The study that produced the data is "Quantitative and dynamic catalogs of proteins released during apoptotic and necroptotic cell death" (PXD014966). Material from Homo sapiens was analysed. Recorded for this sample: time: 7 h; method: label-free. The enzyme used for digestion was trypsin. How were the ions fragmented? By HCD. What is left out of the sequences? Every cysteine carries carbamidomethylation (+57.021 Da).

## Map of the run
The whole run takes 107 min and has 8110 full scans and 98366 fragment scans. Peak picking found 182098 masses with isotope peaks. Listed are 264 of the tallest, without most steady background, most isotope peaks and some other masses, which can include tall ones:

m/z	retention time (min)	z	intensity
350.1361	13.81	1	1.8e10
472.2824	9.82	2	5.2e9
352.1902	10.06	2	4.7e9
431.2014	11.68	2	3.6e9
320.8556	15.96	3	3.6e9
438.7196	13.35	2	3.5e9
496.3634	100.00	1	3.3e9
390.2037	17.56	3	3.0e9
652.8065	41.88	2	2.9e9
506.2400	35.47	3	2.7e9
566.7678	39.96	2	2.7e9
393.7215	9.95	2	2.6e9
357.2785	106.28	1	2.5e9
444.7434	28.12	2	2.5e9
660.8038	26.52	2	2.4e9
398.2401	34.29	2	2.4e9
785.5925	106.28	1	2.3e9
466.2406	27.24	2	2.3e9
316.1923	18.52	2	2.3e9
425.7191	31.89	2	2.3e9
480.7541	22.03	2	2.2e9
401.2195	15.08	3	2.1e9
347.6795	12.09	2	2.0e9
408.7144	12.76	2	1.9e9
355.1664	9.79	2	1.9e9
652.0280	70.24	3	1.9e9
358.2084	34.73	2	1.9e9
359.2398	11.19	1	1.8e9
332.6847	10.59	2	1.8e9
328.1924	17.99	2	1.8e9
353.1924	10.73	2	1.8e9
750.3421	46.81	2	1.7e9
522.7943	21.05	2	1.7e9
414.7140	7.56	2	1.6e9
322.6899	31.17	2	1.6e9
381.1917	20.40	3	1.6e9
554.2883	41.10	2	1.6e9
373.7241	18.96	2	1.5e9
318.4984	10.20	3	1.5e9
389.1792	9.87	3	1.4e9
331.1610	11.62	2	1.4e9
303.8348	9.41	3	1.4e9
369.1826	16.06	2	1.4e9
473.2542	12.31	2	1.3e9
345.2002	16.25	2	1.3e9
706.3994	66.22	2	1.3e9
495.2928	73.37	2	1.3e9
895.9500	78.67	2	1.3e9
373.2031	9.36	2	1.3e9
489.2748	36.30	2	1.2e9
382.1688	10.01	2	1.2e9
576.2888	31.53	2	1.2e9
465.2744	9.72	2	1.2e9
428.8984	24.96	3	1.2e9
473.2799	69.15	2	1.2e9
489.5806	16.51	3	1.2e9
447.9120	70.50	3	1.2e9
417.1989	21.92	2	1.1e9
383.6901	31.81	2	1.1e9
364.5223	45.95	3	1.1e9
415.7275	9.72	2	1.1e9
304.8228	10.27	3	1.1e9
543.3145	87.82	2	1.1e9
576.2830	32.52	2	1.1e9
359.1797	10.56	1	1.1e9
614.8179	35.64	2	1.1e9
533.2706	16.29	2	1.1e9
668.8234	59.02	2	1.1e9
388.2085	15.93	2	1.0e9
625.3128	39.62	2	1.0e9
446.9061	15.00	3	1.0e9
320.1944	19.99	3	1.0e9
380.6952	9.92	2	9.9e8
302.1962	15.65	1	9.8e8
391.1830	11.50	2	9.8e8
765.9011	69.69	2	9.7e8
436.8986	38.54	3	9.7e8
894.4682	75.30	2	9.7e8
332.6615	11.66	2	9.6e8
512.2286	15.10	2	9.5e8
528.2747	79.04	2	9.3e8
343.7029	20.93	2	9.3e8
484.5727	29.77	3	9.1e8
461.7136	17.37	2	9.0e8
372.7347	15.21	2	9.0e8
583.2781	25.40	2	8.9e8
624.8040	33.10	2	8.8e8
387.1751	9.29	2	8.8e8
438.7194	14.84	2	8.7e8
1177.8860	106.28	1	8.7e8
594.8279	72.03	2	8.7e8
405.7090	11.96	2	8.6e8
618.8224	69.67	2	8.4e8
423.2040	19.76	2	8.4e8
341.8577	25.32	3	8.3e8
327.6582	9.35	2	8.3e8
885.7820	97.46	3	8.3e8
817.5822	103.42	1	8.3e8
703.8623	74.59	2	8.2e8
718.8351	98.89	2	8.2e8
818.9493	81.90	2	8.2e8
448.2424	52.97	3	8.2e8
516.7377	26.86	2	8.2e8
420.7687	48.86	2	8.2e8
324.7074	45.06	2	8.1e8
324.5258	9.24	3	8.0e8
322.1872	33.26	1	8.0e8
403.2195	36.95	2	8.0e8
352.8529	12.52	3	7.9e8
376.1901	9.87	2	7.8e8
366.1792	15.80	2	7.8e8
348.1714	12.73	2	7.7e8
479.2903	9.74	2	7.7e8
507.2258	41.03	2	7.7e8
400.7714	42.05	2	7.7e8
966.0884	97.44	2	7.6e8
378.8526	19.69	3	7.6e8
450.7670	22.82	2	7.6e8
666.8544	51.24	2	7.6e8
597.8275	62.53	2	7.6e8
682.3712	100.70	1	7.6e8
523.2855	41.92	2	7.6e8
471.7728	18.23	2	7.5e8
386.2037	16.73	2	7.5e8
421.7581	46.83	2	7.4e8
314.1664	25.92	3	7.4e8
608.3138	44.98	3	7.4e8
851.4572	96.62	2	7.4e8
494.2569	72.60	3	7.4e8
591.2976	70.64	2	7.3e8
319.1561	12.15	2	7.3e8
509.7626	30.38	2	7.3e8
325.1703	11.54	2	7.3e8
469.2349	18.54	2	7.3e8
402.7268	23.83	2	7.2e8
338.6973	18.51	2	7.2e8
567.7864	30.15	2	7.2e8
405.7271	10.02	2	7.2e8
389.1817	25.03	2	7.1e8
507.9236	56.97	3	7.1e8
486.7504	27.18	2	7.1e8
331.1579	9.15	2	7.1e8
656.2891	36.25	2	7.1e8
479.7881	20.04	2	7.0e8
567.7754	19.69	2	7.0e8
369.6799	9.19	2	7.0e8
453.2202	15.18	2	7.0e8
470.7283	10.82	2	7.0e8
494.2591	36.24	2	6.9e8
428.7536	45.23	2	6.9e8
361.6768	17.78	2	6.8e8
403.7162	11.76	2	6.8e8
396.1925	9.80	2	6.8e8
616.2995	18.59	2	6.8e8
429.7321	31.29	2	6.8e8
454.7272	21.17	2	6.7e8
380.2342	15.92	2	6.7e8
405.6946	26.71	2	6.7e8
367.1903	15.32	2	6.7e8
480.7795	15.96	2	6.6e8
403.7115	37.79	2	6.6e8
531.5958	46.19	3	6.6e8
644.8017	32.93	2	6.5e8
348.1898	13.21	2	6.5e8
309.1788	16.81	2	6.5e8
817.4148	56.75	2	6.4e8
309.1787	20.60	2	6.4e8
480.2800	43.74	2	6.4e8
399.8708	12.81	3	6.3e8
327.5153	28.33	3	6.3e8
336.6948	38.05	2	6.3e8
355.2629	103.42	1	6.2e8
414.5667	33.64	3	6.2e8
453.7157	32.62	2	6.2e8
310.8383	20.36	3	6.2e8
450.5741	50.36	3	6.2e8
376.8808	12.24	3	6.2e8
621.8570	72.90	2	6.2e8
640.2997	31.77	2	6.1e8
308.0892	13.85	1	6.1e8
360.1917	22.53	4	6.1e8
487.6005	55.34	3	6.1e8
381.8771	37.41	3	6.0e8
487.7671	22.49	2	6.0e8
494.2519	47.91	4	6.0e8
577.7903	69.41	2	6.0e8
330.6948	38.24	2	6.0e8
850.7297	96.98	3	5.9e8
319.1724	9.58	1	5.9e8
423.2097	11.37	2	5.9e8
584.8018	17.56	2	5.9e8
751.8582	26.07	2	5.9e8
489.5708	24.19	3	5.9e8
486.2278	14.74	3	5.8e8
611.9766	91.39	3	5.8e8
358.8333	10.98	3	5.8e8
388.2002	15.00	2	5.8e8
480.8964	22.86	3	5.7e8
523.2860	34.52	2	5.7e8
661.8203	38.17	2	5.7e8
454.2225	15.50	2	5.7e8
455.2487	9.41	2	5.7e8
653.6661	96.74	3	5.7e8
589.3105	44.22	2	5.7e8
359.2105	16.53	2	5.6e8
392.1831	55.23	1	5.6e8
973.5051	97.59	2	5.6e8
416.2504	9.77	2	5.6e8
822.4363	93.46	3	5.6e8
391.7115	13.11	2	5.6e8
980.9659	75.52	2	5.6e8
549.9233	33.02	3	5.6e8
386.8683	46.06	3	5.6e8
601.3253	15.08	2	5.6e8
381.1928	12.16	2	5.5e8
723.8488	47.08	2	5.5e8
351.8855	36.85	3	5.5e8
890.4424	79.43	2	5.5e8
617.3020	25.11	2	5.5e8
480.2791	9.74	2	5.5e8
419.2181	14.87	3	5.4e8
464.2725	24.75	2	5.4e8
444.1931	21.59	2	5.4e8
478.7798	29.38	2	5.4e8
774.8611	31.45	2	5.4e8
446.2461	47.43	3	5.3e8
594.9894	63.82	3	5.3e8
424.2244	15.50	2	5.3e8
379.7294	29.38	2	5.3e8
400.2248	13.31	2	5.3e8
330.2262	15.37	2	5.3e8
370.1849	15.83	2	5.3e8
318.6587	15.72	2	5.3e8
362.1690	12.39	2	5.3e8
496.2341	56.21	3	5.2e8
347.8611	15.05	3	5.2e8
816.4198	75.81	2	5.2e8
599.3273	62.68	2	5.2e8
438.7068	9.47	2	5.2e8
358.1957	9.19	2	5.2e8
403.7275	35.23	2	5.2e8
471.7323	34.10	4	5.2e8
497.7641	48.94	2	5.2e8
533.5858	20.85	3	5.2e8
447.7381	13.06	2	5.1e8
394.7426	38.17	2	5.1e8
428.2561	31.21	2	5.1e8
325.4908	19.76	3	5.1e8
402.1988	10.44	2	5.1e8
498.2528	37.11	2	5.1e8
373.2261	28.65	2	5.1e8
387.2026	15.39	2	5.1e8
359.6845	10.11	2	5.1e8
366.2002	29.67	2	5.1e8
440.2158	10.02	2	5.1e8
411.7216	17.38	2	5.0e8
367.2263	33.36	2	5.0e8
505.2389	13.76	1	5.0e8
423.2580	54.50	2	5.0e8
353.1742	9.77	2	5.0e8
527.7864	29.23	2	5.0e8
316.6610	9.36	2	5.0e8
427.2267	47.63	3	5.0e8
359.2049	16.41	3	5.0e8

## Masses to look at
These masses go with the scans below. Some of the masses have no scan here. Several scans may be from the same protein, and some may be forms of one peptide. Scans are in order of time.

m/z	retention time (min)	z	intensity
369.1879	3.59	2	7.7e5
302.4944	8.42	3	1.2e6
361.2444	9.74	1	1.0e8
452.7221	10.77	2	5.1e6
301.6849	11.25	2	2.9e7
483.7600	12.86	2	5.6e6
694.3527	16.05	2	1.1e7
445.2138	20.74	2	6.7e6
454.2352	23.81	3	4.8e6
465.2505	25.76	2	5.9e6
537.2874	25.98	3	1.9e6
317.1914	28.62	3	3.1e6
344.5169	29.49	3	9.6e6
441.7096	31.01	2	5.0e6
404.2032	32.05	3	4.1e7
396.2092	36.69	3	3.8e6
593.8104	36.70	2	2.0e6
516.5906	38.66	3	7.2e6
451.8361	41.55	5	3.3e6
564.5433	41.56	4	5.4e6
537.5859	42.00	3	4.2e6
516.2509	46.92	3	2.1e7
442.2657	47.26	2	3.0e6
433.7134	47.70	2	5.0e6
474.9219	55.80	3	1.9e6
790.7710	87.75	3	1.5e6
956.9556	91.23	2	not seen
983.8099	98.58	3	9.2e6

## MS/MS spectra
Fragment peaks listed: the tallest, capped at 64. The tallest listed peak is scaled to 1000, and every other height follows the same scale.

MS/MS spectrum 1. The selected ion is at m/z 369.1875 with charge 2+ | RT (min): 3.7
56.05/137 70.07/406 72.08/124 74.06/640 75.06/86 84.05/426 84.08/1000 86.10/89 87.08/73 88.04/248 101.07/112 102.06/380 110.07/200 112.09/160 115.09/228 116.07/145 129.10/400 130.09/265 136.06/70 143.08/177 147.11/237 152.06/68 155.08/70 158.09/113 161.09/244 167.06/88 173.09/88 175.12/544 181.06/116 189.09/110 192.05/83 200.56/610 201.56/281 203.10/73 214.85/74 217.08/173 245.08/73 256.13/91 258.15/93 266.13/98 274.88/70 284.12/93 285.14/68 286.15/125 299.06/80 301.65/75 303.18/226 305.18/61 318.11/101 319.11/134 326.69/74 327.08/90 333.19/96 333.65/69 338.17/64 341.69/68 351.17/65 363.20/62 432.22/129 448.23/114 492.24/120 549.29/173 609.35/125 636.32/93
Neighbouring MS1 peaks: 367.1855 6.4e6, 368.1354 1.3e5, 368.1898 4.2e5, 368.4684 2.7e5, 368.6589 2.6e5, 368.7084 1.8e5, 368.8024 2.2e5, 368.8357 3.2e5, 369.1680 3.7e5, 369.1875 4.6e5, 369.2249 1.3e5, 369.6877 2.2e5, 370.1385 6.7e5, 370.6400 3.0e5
Candidate peptides:
#1 TSTTAEK 0.80
Protein: ATP-dependent RNA helicase DDX19A (DDX19A, Q9NUU7), if the peptide is right
Annotated peaks: 147.11 [y1]; 549.29 [y5]; 636.32 [y6]; 189.09 [b2]; 129.10 [y1-18]; 130.09 [y1-17]; 258.15 [y2-18]; 74.06 [a1]; 161.09 [a2]; 84.05 [imm(E-18)]; 84.08 [imm(K-17)]; 102.06 [imm(E)]

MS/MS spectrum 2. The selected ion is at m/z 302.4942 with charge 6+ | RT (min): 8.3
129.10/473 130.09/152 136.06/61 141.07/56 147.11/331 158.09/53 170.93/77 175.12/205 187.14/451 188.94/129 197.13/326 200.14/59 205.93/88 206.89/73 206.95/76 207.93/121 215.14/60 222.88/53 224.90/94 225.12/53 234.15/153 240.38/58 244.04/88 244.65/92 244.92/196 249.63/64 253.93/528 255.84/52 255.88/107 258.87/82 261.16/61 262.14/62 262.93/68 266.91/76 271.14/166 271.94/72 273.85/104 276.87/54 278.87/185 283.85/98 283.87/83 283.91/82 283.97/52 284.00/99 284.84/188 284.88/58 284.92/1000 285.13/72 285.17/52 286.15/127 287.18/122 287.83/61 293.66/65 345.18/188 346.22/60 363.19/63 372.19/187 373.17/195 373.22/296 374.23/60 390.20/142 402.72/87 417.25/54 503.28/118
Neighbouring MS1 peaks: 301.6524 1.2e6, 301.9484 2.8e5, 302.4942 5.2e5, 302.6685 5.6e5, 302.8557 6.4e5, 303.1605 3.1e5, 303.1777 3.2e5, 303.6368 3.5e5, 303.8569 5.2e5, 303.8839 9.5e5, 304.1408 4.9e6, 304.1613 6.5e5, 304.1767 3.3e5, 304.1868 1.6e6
Candidate peptides: unknown

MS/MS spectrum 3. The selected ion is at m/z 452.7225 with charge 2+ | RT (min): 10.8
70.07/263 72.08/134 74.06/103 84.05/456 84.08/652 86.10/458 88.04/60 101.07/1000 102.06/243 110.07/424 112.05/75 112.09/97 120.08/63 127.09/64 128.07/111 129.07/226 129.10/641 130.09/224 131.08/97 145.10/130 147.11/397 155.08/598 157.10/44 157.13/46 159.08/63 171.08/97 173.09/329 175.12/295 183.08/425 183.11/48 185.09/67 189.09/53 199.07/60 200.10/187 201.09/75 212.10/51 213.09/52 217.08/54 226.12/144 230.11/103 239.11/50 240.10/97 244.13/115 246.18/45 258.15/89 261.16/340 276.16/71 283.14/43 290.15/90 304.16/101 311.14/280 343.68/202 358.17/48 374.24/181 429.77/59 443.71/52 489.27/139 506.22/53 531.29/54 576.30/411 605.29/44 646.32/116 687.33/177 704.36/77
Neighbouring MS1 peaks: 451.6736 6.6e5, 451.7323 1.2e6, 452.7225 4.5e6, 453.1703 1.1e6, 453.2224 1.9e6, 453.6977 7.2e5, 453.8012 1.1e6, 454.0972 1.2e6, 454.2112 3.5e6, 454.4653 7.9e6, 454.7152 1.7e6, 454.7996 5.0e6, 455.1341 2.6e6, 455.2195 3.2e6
Candidate peptides:
#1 EAQSDLNK 0.99
Protein: E3 ubiquitin-protein ligase BRE1A (RNF20, Q5VTR2)
Annotated peaks: 147.11 [y1]; 261.16 [y2]; 374.24 [y3]; 489.27 [y4]; 576.30 [y5]; 704.36 [y6]; 201.09 [b2]; 129.10 [y1-18]; 130.09 [y1-17]; 244.13 [y2-17]; 687.33 [y6-17]; 343.68 [y6-18^2]; 183.08 [b2-18]; 311.14 [b3-18]; 102.06 [a1]; 173.09 [a2]; 84.05 [imm(E-18)]; 84.08 [imm(K-17)]; 86.10 [imm(L/I)]; 88.04 [imm(D)]; 101.07 [imm(Q)]

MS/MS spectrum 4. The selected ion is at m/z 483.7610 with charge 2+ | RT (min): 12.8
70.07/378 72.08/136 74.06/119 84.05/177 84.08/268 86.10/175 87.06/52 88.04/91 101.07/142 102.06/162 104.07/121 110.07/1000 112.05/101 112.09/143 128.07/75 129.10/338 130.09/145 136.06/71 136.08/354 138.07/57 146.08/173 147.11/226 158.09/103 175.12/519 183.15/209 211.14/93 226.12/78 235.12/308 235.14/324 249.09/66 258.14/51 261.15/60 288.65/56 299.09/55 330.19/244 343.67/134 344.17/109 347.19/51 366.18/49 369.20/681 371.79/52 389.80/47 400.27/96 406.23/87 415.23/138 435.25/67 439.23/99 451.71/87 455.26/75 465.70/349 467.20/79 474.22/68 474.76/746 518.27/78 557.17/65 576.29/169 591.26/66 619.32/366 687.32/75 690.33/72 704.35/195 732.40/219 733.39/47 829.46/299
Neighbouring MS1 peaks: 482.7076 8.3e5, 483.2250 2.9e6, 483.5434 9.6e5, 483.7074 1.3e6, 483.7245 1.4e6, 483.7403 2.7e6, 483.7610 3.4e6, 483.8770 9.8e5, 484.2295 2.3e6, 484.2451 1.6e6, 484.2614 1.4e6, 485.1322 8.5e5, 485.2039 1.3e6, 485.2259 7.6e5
Candidate peptides:
#1 HPLTANASR 0.99
Protein: 1-phosphatidylinositol 4,5-bisphosphate phosphodiesterase beta-2 (PLCB2, Q00722)
Annotated peaks: 175.12 [y1]; 518.27 [y5]; 619.32 [y6]; 732.40 [y7]; 829.46 [y8]; 415.23 [y8^2]; 235.12 [b2]; 158.09 [y1-17]; 406.23 [y8-18^2]; 330.19 [b3-18]; 474.76 [precursor-18^2]; 183.15 [PL-28 internal]; 211.14 [PL internal]; 70.07 [imm(P)]; 74.06 [imm(T)]; 86.10 [imm(L/I)]; 87.06 [imm(N)]; 110.07 [imm(H)]; 112.09 [imm(R-17)]

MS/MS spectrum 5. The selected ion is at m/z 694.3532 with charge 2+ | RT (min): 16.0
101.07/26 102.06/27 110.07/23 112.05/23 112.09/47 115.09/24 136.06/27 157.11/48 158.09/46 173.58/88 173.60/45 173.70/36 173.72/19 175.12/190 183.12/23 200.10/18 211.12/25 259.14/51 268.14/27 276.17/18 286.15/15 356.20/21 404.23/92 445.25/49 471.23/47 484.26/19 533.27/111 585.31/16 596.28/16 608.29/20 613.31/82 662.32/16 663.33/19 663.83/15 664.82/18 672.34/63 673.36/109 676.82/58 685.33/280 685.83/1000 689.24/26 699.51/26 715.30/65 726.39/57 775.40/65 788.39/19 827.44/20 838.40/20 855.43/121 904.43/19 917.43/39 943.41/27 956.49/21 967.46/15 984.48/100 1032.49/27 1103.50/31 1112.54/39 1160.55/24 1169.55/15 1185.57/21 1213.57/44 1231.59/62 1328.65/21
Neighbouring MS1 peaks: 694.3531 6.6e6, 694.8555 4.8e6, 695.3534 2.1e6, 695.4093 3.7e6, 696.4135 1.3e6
Candidate peptides:
#1 ARQEQLETQER 0.50
#2 ARQELQETQER 0.20
These differ by one swap of neighbours.
Annotated peaks (best match): 175.12 [y1]; 533.27 [y4]; 662.32 [y5]; 775.40 [y6]; 1032.49 [y8]; 1160.55 [y9]; 356.20 [b3]; 613.31 [b5]; 726.39 [b6]; 855.43 [b7]; 956.49 [b8]; 1213.57 [b10]; 157.11 [y1-18]; 158.09 [y1-17]; 286.15 [y2-18]; 211.12 [b2-17]; 596.28 [b5-17]; 838.40 [b7-17]; 585.31 [a5]; 827.44 [a7]; 685.83 [precursor-17^2]; 101.07 [imm(Q)]; 102.06 [imm(E)]; 112.09 [imm(R-17)]

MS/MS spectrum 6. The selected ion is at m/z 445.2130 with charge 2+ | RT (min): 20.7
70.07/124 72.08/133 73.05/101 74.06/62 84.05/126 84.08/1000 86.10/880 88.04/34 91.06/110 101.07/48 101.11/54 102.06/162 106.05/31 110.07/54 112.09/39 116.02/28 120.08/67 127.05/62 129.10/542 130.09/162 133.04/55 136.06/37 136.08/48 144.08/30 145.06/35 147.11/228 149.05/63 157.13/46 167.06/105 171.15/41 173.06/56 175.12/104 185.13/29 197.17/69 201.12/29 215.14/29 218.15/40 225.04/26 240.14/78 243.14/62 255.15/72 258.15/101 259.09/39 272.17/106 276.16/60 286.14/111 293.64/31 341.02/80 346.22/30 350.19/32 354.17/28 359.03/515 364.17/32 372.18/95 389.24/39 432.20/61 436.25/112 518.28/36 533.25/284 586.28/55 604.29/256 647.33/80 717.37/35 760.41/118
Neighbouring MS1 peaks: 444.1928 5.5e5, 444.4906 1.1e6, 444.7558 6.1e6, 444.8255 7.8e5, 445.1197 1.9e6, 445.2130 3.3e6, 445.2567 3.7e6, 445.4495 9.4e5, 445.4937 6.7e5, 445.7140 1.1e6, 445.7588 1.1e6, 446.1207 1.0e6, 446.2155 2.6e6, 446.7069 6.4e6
Candidate peptides:
#1 GDLATCPR 0.99
Protein: Resistin (RETN, Q9HD89)
Annotated peaks: 175.12 [y1]; 272.17 [y2]; 432.20 [y3]; 533.25 [y4]; 604.29 [y5]; 717.37 [y6]; 173.06 [b2]; 286.14 [b3]; 255.15 [y2-17]; 586.28 [y5-18]; 293.64 [y5-18^2]; 350.19 [y6-18^2]; 145.06 [a2]; 258.15 [a3]; 70.07 [imm(P)]; 74.06 [imm(T)]; 86.10 [imm(L/I)]; 88.04 [imm(D)]; 112.09 [imm(R-17)]; 133.04 [imm(C(cam))]

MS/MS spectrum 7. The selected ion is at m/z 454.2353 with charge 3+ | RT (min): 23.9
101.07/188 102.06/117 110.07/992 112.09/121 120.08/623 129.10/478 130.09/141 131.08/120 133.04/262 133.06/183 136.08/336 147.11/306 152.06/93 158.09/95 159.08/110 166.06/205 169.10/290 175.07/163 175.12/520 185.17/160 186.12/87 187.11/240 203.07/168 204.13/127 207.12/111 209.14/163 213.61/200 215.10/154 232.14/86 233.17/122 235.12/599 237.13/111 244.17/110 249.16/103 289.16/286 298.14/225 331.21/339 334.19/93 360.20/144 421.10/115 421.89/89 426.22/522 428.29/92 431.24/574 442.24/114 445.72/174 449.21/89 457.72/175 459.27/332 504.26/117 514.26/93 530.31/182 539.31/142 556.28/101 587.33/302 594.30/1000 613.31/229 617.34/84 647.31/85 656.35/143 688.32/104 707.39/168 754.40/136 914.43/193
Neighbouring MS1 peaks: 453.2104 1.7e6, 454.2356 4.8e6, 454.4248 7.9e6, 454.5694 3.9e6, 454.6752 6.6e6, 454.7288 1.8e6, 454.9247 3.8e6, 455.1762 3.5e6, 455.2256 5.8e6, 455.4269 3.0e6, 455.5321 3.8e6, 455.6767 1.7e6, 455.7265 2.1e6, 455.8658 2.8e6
Candidate peptides:
#1 PHVICNTLHGGR 0.99
Protein: Galectin-12 (LGALS12, Q96DT0)
Annotated peaks: 175.12 [y1]; 232.14 [y2]; 289.16 [y3]; 426.22 [y4]; 213.61 [y4^2]; 539.31 [y5]; 754.40 [y7]; 914.43 [y8]; 457.72 [y8^2]; 514.26 [y9^2]; 421.89 [y11^3]; 235.12 [b2]; 334.19 [b3]; 158.09 [y1-17]; 449.21 [y8-17^2]; 556.28 [b10-18^2]; 207.12 [a2]; 110.07 [imm(H)]; 112.09 [imm(R-17)]; 133.04 [imm(C(cam))]

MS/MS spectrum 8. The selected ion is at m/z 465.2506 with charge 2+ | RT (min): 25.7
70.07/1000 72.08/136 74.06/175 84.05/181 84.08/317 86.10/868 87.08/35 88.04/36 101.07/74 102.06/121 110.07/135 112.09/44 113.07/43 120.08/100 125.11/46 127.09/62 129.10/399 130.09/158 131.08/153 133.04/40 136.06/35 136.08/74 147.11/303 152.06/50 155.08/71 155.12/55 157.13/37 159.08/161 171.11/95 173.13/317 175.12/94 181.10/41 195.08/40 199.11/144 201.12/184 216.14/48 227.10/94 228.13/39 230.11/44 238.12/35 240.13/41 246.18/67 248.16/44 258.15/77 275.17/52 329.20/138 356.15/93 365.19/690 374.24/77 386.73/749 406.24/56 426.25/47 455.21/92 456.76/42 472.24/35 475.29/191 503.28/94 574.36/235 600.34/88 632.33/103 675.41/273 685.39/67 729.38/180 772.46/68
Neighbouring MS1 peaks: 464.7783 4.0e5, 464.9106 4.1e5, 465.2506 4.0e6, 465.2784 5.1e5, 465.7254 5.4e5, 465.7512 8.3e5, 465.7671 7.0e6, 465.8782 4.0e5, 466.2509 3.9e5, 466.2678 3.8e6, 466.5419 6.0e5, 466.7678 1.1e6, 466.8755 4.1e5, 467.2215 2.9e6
Candidate peptides:
#1 LSPEEVQK 0.99
Protein: Isoform 3 of Coronin-7 (CORO7, P57737-3) (or a close relative)
Annotated peaks: 147.11 [y1]; 275.17 [y2]; 374.24 [y3]; 503.28 [y4]; 632.33 [y5]; 729.38 [y6]; 365.19 [y6^2]; 201.12 [b2]; 129.10 [y1-18]; 130.09 [y1-17]; 258.15 [y2-17]; 173.13 [a2]; 199.11 [PE-28 internal]; 227.10 [PE internal]; 228.13 [VQ internal]; 356.15 [PEE internal]; 455.21 [PEEV internal]; 70.07 [imm(P)]; 72.08 [imm(V)]; 84.05 [imm(E-18)]; 84.08 [imm(K-17)]; 86.10 [imm(L/I)]; 101.07 [imm(Q)]; 102.06 [imm(E)]
Looks chimeric with: TGPTVTQVK (2+, m/z 465.77): 159.08 [b2]; 246.18 [y2]; 475.29 [y4]; 574.36 [y5]; 675.41 [y6]; 772.46 [y7]

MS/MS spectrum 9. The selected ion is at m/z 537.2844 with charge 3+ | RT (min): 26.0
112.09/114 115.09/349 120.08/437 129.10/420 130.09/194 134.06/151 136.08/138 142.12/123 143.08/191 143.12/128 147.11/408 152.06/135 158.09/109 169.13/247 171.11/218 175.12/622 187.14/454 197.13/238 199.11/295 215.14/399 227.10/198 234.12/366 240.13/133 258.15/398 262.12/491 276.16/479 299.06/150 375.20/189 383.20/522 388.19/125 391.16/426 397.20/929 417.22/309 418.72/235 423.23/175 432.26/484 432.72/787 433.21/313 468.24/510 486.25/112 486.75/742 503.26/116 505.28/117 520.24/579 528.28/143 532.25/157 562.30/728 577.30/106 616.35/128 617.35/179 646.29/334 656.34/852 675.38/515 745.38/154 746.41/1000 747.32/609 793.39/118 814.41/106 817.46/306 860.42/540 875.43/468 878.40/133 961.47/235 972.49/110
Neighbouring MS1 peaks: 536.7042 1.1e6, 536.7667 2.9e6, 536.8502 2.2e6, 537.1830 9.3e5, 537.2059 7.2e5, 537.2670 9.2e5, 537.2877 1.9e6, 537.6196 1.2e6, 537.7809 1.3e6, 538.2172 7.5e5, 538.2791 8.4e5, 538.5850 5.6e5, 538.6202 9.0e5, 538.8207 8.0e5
Candidate peptides:
#1 ERELQHAALGGTATR 0.99
Protein: Secretory carrier-associated membrane protein 3 (SCAMP3, O14828)
Annotated peaks: 175.12 [y1]; 505.28 [y5]; 562.30 [y6]; 675.38 [y7]; 746.41 [y8]; 817.46 [y9]; 528.28 [b4]; 656.34 [b5]; 793.39 [b6]; 397.20 [b6^2]; 432.72 [b7^2]; 468.24 [b8^2]; 158.09 [y1-17]; 388.19 [b6-18^2]; 112.09 [imm(R-17)]

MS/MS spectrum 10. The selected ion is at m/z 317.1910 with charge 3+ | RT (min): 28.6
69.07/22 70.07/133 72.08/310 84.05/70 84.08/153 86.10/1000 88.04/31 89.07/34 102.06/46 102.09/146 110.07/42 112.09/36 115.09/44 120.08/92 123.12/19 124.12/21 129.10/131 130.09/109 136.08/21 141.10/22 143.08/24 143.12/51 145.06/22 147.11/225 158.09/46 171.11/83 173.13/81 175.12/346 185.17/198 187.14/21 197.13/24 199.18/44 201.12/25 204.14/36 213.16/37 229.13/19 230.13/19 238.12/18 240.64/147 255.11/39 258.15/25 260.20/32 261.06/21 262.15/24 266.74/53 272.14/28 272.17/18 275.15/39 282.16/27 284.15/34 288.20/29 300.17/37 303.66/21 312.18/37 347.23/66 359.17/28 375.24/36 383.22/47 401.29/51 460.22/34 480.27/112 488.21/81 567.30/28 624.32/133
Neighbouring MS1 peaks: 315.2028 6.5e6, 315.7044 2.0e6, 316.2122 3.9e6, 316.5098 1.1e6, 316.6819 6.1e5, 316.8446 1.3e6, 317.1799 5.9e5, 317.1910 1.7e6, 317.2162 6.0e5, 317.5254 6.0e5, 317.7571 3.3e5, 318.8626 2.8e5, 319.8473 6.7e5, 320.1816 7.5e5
Candidate peptides:
#1 VILGSPAHR 0.99
Protein: Serine protease HTRA2, mitochondrial (HTRA2, O43464)
Annotated peaks: 175.12 [y1]; 312.18 [y2]; 383.22 [y3]; 480.27 [y4]; 240.64 [y4^2]; 567.30 [y5]; 284.15 [y5^2]; 624.32 [y6]; 213.16 [b2]; 158.09 [y1-17]; 275.15 [y5-18^2]; 303.66 [y6-18^2]; 185.17 [a2]; 143.12 [LG-28 internal]; 145.06 [GS internal]; 171.11 [LG internal]; 258.15 [LGS internal]; 70.07 [imm(P)]; 72.08 [imm(V)]; 86.10 [imm(L/I)]; 110.07 [imm(H)]; 112.09 [imm(R-17)]

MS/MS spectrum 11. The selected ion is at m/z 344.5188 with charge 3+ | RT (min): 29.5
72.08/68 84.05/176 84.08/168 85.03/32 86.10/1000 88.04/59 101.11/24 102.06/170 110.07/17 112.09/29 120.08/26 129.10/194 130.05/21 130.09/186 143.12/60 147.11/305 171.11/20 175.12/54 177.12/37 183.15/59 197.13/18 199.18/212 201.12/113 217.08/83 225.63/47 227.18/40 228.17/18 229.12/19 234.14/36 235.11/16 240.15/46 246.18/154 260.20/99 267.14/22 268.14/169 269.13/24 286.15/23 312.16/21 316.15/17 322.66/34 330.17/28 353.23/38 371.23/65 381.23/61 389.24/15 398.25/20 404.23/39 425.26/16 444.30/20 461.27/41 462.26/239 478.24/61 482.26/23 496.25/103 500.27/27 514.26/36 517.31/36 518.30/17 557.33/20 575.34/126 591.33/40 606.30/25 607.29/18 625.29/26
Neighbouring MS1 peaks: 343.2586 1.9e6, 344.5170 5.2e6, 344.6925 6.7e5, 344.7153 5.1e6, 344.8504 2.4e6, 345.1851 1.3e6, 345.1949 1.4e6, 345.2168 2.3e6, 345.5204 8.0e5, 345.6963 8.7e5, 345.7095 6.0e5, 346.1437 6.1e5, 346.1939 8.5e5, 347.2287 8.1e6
Candidate peptides:
#1 ERLDEELK 0.99
Protein: Isoform 3 of Coronin-7 (CORO7, P57737-3) (or a close relative)
Annotated peaks: 147.11 [y1]; 260.20 [y2]; 389.24 [y3]; 286.15 [b2]; 514.26 [b4]; 129.10 [y1-18]; 130.09 [y1-17]; 371.23 [y3-18]; 500.27 [y4-18]; 268.14 [b2-18]; 269.13 [b2-17]; 381.23 [b3-18]; 496.25 [b4-18]; 625.29 [b5-18]; 102.06 [a1]; 201.12 [LD-28 internal]; 229.12 [LD internal]; 84.05 [imm(E-18)]; 84.08 [imm(K-17)]; 86.10 [imm(L/I)]; 88.04 [imm(D)]; 101.11 [imm(K)]; 112.09 [imm(R-17)]

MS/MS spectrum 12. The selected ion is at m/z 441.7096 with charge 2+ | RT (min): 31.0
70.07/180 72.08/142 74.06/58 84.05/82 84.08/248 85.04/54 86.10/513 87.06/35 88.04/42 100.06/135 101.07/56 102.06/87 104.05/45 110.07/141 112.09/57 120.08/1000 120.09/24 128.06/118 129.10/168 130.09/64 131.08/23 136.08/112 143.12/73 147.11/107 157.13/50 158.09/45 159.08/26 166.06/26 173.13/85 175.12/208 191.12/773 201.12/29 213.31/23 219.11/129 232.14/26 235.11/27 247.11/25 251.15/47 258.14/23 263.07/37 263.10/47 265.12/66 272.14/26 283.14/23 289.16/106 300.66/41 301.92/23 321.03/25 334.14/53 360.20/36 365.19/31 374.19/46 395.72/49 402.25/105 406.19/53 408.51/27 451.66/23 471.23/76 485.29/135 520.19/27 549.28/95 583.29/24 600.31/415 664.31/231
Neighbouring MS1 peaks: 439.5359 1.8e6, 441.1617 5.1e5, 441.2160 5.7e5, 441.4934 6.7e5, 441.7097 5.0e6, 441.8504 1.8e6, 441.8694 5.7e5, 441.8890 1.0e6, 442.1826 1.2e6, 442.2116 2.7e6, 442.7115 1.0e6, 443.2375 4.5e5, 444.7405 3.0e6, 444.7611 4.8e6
Candidate peptides:
#1 AFDM[Oxidation]INR 0.99
Protein: Probable serine carboxypeptidase CPVL (CPVL, Q9H3G5)
Annotated peaks: 175.12 [y1]; 289.16 [y2]; 402.25 [y3]; 549.28 [y4]; 664.31 [y5]; 406.19 [y6^2]; 219.11 [b2]; 334.14 [b3]; 158.09 [y1-17]; 272.14 [y2-17]; 485.29 [y4-64]; 600.31 [y5-64]; 374.19 [y6-64^2]; 191.12 [a2]; 235.11 [FD-28 internal]; 263.07 [DM[Oxidation] internal]; 263.10 [FD internal]; 86.10 [imm(L/I)]; 87.06 [imm(N)]; 88.04 [imm(D)]; 104.05 [imm(M)]; 112.09 [imm(R-17)]; 120.08 [imm(F)]

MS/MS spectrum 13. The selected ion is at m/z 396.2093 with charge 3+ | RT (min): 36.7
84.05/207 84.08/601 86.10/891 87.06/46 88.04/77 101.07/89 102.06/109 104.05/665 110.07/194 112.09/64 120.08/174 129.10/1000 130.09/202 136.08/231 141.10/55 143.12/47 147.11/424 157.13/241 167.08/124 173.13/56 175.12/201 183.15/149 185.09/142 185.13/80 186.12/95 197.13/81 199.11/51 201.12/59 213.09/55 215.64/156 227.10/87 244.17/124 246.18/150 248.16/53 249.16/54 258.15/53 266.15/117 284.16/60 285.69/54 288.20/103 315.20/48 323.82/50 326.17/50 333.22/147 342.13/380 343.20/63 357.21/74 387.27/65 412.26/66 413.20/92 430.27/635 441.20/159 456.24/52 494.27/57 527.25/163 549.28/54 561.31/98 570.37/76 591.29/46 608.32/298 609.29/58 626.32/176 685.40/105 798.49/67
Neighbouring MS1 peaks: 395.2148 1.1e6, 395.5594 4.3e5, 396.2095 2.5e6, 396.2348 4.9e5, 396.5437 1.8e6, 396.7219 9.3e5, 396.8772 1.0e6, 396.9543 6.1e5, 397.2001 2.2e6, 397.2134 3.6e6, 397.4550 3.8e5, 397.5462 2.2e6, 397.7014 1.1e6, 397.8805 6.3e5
Candidate peptides:
#1 GKPEDVMPSVK 0.99
Protein: Ubiquitin domain-containing protein UBFD1 (UBFD1, O14562)
Annotated peaks: 147.11 [y1]; 246.18 [y2]; 333.22 [y3]; 430.27 [y4]; 215.64 [y4^2]; 561.31 [y5]; 186.12 [b2]; 527.25 [b5]; 626.32 [b6]; 129.10 [y1-18]; 130.09 [y1-17]; 315.20 [y3-18]; 266.15 [b3-17]; 608.32 [b6-18]; 609.29 [b6-17]; 284.16 [PSV internal]; 342.13 [PED internal]; 441.20 [PEDV internal]; 84.05 [imm(E-18)]; 84.08 [imm(K-17)]; 88.04 [imm(D)]; 102.06 [imm(E)]; 104.05 [imm(M)]

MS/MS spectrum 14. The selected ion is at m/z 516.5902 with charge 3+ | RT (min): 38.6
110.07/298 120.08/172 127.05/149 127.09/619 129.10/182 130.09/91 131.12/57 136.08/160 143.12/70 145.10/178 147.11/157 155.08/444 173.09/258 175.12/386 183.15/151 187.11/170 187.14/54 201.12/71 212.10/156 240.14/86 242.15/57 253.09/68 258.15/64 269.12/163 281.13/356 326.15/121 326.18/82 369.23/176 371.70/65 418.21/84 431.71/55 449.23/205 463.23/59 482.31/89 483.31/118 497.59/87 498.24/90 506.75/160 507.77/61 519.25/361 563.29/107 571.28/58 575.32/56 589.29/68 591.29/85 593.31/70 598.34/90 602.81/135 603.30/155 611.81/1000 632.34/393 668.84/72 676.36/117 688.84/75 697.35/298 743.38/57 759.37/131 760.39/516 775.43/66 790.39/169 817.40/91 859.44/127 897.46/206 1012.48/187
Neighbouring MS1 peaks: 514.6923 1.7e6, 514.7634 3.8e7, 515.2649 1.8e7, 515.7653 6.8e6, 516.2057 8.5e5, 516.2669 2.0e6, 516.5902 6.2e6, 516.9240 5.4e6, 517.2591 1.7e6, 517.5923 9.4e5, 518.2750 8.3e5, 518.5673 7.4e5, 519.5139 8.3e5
Candidate peptides:
#1 GPGNPLDHQITNER 0.99
Protein: Isoform 6 of Melanoma inhibitory activity protein 2 (MIA2, Q96PC5-7) (or a close relative)
Annotated peaks: 175.12 [y1]; 418.21 [y3]; 519.25 [y4]; 632.34 [y5]; 897.46 [y7]; 449.23 [y7^2]; 1012.48 [y8]; 506.75 [y8^2]; 563.29 [y9^2]; 611.81 [y10^2]; 668.84 [y11^2]; 697.35 [y12^2]; 497.59 [y13^3]; 155.08 [b2]; 212.10 [b3]; 326.15 [b4]; 371.70 [y6-18^2]; 602.81 [y10-18^2]; 603.30 [y10-17^2]; 688.84 [y12-17^2]; 127.09 [a2]; 242.15 [QI internal]; 253.09 [DH internal]; 269.12 [PGN internal]; 463.23 [PLDH internal]; 591.29 [PLDHQ internal]; 110.07 [imm(H)]
Looks chimeric with: GTVVTGTLER (2+, m/z 516.79): 258.15 [b3]; 575.32 [y5]; 676.36 [y6]; 775.43 [y7]

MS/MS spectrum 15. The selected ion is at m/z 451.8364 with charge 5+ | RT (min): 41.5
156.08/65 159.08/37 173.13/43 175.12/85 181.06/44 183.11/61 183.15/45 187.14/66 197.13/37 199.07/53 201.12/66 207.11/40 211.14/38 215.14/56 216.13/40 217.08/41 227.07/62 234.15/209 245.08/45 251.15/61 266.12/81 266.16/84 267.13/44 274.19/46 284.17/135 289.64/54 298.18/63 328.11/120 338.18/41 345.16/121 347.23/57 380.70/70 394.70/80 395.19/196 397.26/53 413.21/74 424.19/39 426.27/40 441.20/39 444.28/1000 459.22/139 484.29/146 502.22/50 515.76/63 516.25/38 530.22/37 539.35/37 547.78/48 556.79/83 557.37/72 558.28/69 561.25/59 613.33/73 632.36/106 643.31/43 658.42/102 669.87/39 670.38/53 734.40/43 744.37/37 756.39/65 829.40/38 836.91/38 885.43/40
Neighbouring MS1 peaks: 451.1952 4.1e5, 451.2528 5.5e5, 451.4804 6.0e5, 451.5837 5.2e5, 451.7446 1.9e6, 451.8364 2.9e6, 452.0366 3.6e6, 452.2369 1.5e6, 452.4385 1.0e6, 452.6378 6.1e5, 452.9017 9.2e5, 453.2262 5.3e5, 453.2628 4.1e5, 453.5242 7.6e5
Candidate peptides:
#1 GTHQHQVELIERDEVSLHK 0.99
Protein: E3 ubiquitin-protein ligase BRE1A (RNF20, Q5VTR2)
Annotated peaks: 284.17 [y2]; 397.26 [y3]; 484.29 [y4]; 556.79 [y9^2]; 613.33 [y10^2]; 669.87 [y11^2]; 734.40 [y12^2]; 159.08 [b2]; 424.19 [b4]; 561.25 [b5]; 345.16 [b6^2]; 394.70 [b7^2]; 459.22 [b8^2]; 515.76 [b9^2]; 836.91 [b14^2]; 558.28 [b14^3]; 266.16 [y2-18]; 547.78 [y9-18^2]; 338.18 [SLH internal]; 670.38 [y11^2 iso1]

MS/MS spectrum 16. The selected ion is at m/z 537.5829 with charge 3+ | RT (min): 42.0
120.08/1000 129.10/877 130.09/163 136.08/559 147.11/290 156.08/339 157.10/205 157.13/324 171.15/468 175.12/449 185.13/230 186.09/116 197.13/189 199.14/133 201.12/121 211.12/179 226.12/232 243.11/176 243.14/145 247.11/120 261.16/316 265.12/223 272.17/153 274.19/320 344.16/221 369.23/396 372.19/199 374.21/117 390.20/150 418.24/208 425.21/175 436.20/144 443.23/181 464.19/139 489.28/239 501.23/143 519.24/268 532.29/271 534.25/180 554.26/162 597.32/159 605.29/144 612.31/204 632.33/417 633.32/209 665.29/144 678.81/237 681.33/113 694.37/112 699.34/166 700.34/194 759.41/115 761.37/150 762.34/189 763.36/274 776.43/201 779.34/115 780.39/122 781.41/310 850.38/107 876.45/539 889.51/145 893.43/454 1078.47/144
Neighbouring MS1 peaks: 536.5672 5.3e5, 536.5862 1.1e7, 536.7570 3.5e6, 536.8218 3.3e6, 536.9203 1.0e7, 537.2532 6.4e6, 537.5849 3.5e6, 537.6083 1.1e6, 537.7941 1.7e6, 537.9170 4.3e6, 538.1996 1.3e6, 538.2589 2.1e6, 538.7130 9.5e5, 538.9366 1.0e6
Candidate peptides:
#1 KFEEMNAELEENK 0.99
Protein: E3 ubiquitin-protein ligase BRE1A (RNF20, Q5VTR2)
Annotated peaks: 147.11 [y1]; 261.16 [y2]; 390.20 [y3]; 519.24 [y4]; 632.33 [y5]; 761.37 [y6]; 534.25 [b4]; 665.29 [b5]; 779.34 [b6]; 850.38 [b7]; 129.10 [y1-18]; 130.09 [y1-17]; 372.19 [y3-18]; 501.23 [y4-18]; 120.08 [imm(F)]
Looks chimeric with: ARPATDSFDDYPPR (3+, m/z 536.59): 175.12 [y1]; 272.17 [y2]; 369.23 [y3]; 532.29 [y4]; 612.31 [b6]; 699.34 [b7]; 762.34 [y6]

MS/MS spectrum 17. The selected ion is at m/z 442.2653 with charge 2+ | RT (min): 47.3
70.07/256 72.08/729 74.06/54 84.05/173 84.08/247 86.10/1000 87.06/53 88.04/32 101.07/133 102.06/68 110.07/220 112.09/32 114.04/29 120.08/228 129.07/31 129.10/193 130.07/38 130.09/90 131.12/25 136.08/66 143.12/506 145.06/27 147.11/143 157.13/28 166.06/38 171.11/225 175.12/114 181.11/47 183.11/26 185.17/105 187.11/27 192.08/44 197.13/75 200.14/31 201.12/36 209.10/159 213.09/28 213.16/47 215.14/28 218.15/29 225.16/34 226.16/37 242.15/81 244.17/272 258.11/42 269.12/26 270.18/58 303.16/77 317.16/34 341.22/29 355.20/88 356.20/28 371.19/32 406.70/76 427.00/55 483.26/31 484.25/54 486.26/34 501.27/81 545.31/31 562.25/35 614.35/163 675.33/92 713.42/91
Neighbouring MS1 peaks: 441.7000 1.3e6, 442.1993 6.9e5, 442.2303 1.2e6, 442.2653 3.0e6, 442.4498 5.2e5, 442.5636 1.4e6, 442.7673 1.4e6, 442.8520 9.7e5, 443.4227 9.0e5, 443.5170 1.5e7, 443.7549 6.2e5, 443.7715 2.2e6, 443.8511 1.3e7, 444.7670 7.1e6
Candidate peptides:
#1 GLVLQEPK 0.99
Protein: Galectin-12 (LGALS12, Q96DT0)
Annotated peaks: 147.11 [y1]; 244.17 [y2]; 501.27 [y4]; 614.35 [y5]; 713.42 [y6]; 171.11 [b2]; 270.18 [b3]; 129.10 [y1-18]; 130.09 [y1-17]; 226.16 [y2-18]; 355.20 [y3-18]; 483.26 [y4-18]; 484.25 [y4-17]; 143.12 [a2]; 185.17 [LV-28 internal]; 213.16 [LV internal]; 242.15 [LQ internal]; 258.11 [QE internal]; 341.22 [VLQ internal]; 371.19 [LQE internal]; 70.07 [imm(P)]; 72.08 [imm(V)]; 84.05 [imm(E-18)]; 84.08 [imm(K-17)]; 86.10 [imm(L/I)]; 101.07 [imm(Q)]; 102.06 [imm(E)]

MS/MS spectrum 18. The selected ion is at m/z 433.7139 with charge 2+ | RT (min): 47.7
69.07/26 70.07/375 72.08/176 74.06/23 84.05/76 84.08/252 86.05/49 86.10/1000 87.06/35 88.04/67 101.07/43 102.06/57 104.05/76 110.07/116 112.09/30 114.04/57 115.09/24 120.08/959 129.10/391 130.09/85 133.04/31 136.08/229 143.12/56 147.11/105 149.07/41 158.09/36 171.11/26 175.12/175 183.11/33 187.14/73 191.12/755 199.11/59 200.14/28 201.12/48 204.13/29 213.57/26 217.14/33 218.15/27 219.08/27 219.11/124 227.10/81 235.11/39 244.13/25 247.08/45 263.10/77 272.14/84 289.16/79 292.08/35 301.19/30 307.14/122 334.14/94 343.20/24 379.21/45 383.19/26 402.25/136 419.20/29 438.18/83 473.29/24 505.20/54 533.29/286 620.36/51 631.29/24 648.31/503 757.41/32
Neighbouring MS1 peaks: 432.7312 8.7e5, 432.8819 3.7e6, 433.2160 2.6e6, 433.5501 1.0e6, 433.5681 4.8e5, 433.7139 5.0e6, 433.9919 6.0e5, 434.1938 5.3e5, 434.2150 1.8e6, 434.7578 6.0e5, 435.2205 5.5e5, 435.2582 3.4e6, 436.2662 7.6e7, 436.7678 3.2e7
Compared with scan 12, this peptide measures about 15.99 Da lighter. Recurring here: scan 12's b2, b3, y1, y2 and y3. Shifted by that mass: that scan's y4 to 533.29, y5 to 648.31.
Candidate peptides:
#1 AFDMINR 0.99
Protein: Probable serine carboxypeptidase CPVL (CPVL, Q9H3G5)
Annotated peaks: 175.12 [y1]; 289.16 [y2]; 402.25 [y3]; 533.29 [y4]; 648.31 [y5]; 219.11 [b2]; 334.14 [b3]; 158.09 [y1-17]; 272.14 [y2-17]; 631.29 [y5-17]; 191.12 [a2]; 219.08 [DM-28 internal]; 235.11 [FD-28 internal]; 247.08 [DM internal]; 263.10 [FD internal]; 86.10 [imm(L/I)]; 87.06 [imm(N)]; 88.04 [imm(D)]; 104.05 [imm(M)]; 112.09 [imm(R-17)]; 120.08 [imm(F)]

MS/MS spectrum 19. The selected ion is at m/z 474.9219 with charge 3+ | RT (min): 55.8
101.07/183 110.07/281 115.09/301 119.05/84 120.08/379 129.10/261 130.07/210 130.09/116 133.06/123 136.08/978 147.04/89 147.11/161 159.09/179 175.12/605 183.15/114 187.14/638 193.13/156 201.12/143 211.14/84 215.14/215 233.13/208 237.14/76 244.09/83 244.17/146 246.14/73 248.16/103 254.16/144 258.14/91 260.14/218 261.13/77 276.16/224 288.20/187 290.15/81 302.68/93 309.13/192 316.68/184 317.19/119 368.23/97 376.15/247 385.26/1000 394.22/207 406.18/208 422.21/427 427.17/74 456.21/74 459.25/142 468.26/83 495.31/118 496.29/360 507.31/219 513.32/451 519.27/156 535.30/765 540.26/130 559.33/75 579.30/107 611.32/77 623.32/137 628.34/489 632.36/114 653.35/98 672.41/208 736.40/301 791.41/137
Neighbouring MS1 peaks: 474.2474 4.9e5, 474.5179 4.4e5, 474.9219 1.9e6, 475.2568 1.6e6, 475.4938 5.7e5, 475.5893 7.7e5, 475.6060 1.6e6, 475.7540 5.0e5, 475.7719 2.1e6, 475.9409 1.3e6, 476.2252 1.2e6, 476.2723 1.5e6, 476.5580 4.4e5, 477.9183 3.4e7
Candidate peptides:
#1 GGGHILPYDQPLR 0.99
Protein: Probable serine carboxypeptidase CPVL (CPVL, Q9H3G5)
Annotated peaks: 175.12 [y1]; 288.20 [y2]; 385.26 [y3]; 193.13 [y3^2]; 513.32 [y4]; 628.34 [y5]; 791.41 [y6]; 309.13 [b4]; 422.21 [b5]; 535.30 [b6]; 632.36 [b7]; 316.68 [b7^2]; 368.23 [y3-17]; 495.31 [y4-18]; 496.29 [y4-17]; 611.32 [y5-17]; 394.22 [a5]; 507.31 [a6]; 183.15 [LP-28 internal]; 211.14 [LP internal]; 233.13 [PY-28 internal]; 244.09 [DQ internal]; 261.13 [PY internal]; 376.15 [PYD internal]; 101.07 [imm(Q)]; 110.07 [imm(H)]; 136.08 [imm(Y)]

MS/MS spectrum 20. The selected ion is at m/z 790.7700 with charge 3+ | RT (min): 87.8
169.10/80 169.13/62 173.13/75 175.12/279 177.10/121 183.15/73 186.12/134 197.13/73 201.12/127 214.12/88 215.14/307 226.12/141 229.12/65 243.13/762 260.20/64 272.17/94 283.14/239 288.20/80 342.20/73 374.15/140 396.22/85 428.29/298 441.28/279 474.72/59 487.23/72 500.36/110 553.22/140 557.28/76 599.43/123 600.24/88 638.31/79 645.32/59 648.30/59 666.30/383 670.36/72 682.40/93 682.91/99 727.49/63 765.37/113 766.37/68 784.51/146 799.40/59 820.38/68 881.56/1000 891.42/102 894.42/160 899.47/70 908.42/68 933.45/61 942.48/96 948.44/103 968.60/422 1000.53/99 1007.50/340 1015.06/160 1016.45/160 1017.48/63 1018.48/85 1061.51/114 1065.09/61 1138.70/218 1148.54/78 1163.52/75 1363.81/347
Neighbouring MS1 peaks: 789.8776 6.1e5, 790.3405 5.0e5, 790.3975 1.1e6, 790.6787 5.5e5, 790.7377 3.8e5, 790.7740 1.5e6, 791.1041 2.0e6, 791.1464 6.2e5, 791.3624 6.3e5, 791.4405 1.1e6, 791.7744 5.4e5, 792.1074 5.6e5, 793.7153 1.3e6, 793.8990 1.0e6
Candidate peptides:
#1 LEVPCSHALPQGLSPGQVIIVR 0.99
Protein: Galectin-12 (LGALS12, Q96DT0)
Annotated peaks: 175.12 [y1]; 500.36 [y4]; 599.43 [y5]; 727.49 [y6]; 784.51 [y7]; 881.56 [y8]; 441.28 [y8^2]; 968.60 [y9]; 1138.70 [y11]; 1363.81 [y13]; 682.40 [y13^2]; 1015.06 [y19^2]; 243.13 [b2]; 342.20 [b3]; 894.42 [b8]; 1007.50 [b9]; 645.32 [b12^2]; 215.14 [a2]; 169.13 [VP-28 internal]; 173.13 [LS-28 internal]; 197.13 [VP internal]; 201.12 [LS internal]; 226.12 [PQ internal]; 229.12 [EV internal]; 283.14 [PQG internal]; 396.22 [LPQG internal]; 666.30 [PCSHAL internal]; 682.91 [y13^2 iso1]

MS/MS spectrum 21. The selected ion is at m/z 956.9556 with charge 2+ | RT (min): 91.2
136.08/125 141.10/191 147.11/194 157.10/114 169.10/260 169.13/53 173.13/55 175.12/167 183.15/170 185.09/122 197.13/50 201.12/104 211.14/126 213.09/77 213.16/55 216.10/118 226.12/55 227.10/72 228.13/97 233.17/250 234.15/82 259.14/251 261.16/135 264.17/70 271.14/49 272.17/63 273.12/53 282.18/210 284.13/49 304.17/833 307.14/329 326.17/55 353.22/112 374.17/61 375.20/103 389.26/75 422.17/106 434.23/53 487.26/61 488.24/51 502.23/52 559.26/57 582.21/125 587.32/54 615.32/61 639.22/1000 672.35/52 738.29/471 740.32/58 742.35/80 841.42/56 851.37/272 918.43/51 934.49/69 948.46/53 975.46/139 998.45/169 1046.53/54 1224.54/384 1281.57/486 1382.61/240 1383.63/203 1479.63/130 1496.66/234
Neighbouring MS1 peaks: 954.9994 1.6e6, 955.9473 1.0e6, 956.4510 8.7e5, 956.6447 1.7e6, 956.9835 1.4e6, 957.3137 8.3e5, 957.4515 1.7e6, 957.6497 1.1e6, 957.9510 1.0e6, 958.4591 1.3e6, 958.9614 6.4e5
Candidate peptides:
#1 GVFINTGPEFLVGCDCK 0.90
Protein: Histone-lysine N-methyltransferase SETDB1 (SETDB1, Q15047)
Annotated peaks: 147.11 [y1]; 307.14 [y2]; 422.17 [y3]; 582.21 [y4]; 639.22 [y5]; 738.29 [y6]; 851.37 [y7]; 998.45 [y8]; 1224.54 [y10]; 1281.57 [y11]; 1382.61 [y12]; 1496.66 [y13]; 157.10 [b2]; 304.17 [b3]; 1479.63 [y13-17]; 740.32 [y13-17^2]; 615.32 [b6-17]; 213.16 [LV internal]; 216.10 [NT internal]; 227.10 [PE internal]; 228.13 [IN internal]; 233.17 [FI-28 internal]; 261.16 [FI internal]; 273.12 [NTG internal]; 284.13 [GPE internal]; 374.17 [PEF internal]; 375.20 [FIN internal]; 487.26 [PEFL internal]

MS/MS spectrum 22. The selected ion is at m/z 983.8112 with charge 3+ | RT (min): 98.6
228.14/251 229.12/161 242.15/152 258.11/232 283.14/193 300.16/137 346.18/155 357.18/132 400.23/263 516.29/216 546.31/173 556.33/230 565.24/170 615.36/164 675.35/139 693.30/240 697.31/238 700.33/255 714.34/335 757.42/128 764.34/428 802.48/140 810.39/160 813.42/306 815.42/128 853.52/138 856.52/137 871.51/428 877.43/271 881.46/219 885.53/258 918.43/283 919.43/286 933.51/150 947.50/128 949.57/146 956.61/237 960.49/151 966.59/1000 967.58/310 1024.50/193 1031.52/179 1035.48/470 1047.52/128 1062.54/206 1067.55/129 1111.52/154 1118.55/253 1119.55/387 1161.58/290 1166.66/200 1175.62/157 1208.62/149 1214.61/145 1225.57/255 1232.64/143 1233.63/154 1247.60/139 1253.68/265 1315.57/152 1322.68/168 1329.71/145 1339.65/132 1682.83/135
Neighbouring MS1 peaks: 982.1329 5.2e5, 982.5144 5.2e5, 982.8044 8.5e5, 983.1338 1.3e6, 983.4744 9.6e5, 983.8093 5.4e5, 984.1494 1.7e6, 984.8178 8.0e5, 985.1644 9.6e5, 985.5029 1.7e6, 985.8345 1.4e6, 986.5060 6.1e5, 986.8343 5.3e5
Candidate peptides:
#1 LNSGDNLIVEEAVQELNSFLAQENM[Oxidation]R 0.90
Protein: E3 ubiquitin-protein ligase BRE1A (RNF20, Q5VTR2)
Annotated peaks: 565.24 [y4]; 693.30 [y5]; 764.34 [y6]; 877.43 [y7]; 1024.50 [y8]; 1111.52 [y9]; 1225.57 [y10]; 1118.55 [y19^2]; 228.14 [b2]; 714.34 [b7]; 813.42 [y7-64]; 960.49 [y8-64]; 1047.52 [y9-64]; 1161.58 [y10-64]; 697.31 [b7-17]; 810.39 [b8-17]; 300.16 [EAV internal]; 357.18 [VQE internal]
Looks chimeric with: GFGYAEFEDLDSLLSALSLNEESLGNR (3+, m/z 982.81): 346.18 [y3]; 675.35 [y6]; 918.43 [y8]; 1031.52 [y9]

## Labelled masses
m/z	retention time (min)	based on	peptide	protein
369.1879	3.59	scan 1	TSTTAEK (uncertain)	DDX19A, if the peptide is right
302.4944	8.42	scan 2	unknown	-
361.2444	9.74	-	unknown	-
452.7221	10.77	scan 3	EAQSDLNK	RNF20
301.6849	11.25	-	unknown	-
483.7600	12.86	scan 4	HPLTANASR	PLCB2
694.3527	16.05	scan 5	ARQEQLETQER (uncertain)	-
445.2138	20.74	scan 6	GDLATCPR	RETN
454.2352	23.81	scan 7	PHVICNTLHGGR	LGALS12
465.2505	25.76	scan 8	LSPEEVQK	CORO7 (or a close relative)
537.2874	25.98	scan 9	ERELQHAALGGTATR	SCAMP3
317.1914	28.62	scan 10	VILGSPAHR	HTRA2
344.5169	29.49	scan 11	ERLDEELK	CORO7 (or a close relative)
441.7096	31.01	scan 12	AFDM[Oxidation]INR	CPVL
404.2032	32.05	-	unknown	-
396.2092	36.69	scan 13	GKPEDVMPSVK	UBFD1
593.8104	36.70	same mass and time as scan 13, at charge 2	GKPEDVMPSVK	UBFD1
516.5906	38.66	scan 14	GPGNPLDHQITNER	MIA2 (or a close relative)
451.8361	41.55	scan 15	GTHQHQVELIERDEVSLHK	RNF20
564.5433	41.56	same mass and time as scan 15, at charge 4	GTHQHQVELIERDEVSLHK	RNF20
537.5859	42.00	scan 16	KFEEMNAELEENK	RNF20
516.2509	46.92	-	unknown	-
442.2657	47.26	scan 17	GLVLQEPK	LGALS12
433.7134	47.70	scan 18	AFDMINR	CPVL
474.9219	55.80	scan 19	GGGHILPYDQPLR	CPVL
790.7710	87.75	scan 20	LEVPCSHALPQGLSPGQVIIVR	LGALS12
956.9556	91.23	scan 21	GVFINTGPEFLVGCDCK	SETDB1
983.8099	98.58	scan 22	LNSGDNLIVEEAVQELNSFLAQENM[Oxidation]R	RNF20

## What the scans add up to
- Scans 3, 15, 16 and 22: 4 peptides of E3 ubiquitin-protein ligase BRE1A (RNF20, Q5VTR2). These scans cover residues 206-231, 324-336, 414-432 and 503-510 of its 975 residues.
- Scans 7, 17 and 20: 3 peptides of Galectin-12 (LGALS12, Q96DT0). These scans cover residues 105-116 and 208-237 of its 336 residues.
- Scans 8 and 11: 2 peptides of Isoform 3 of Coronin-7 (CORO7, P57737-3). These scans cover residues 991-998 and 1026-1033 of its 1048 residues. Each could also come from a close relative.
- Scans 12, 18 and 19: 2 peptides of Probable serine carboxypeptidase CPVL (CPVL, Q9H3G5). These scans cover residues 445-464 of its 476 residues.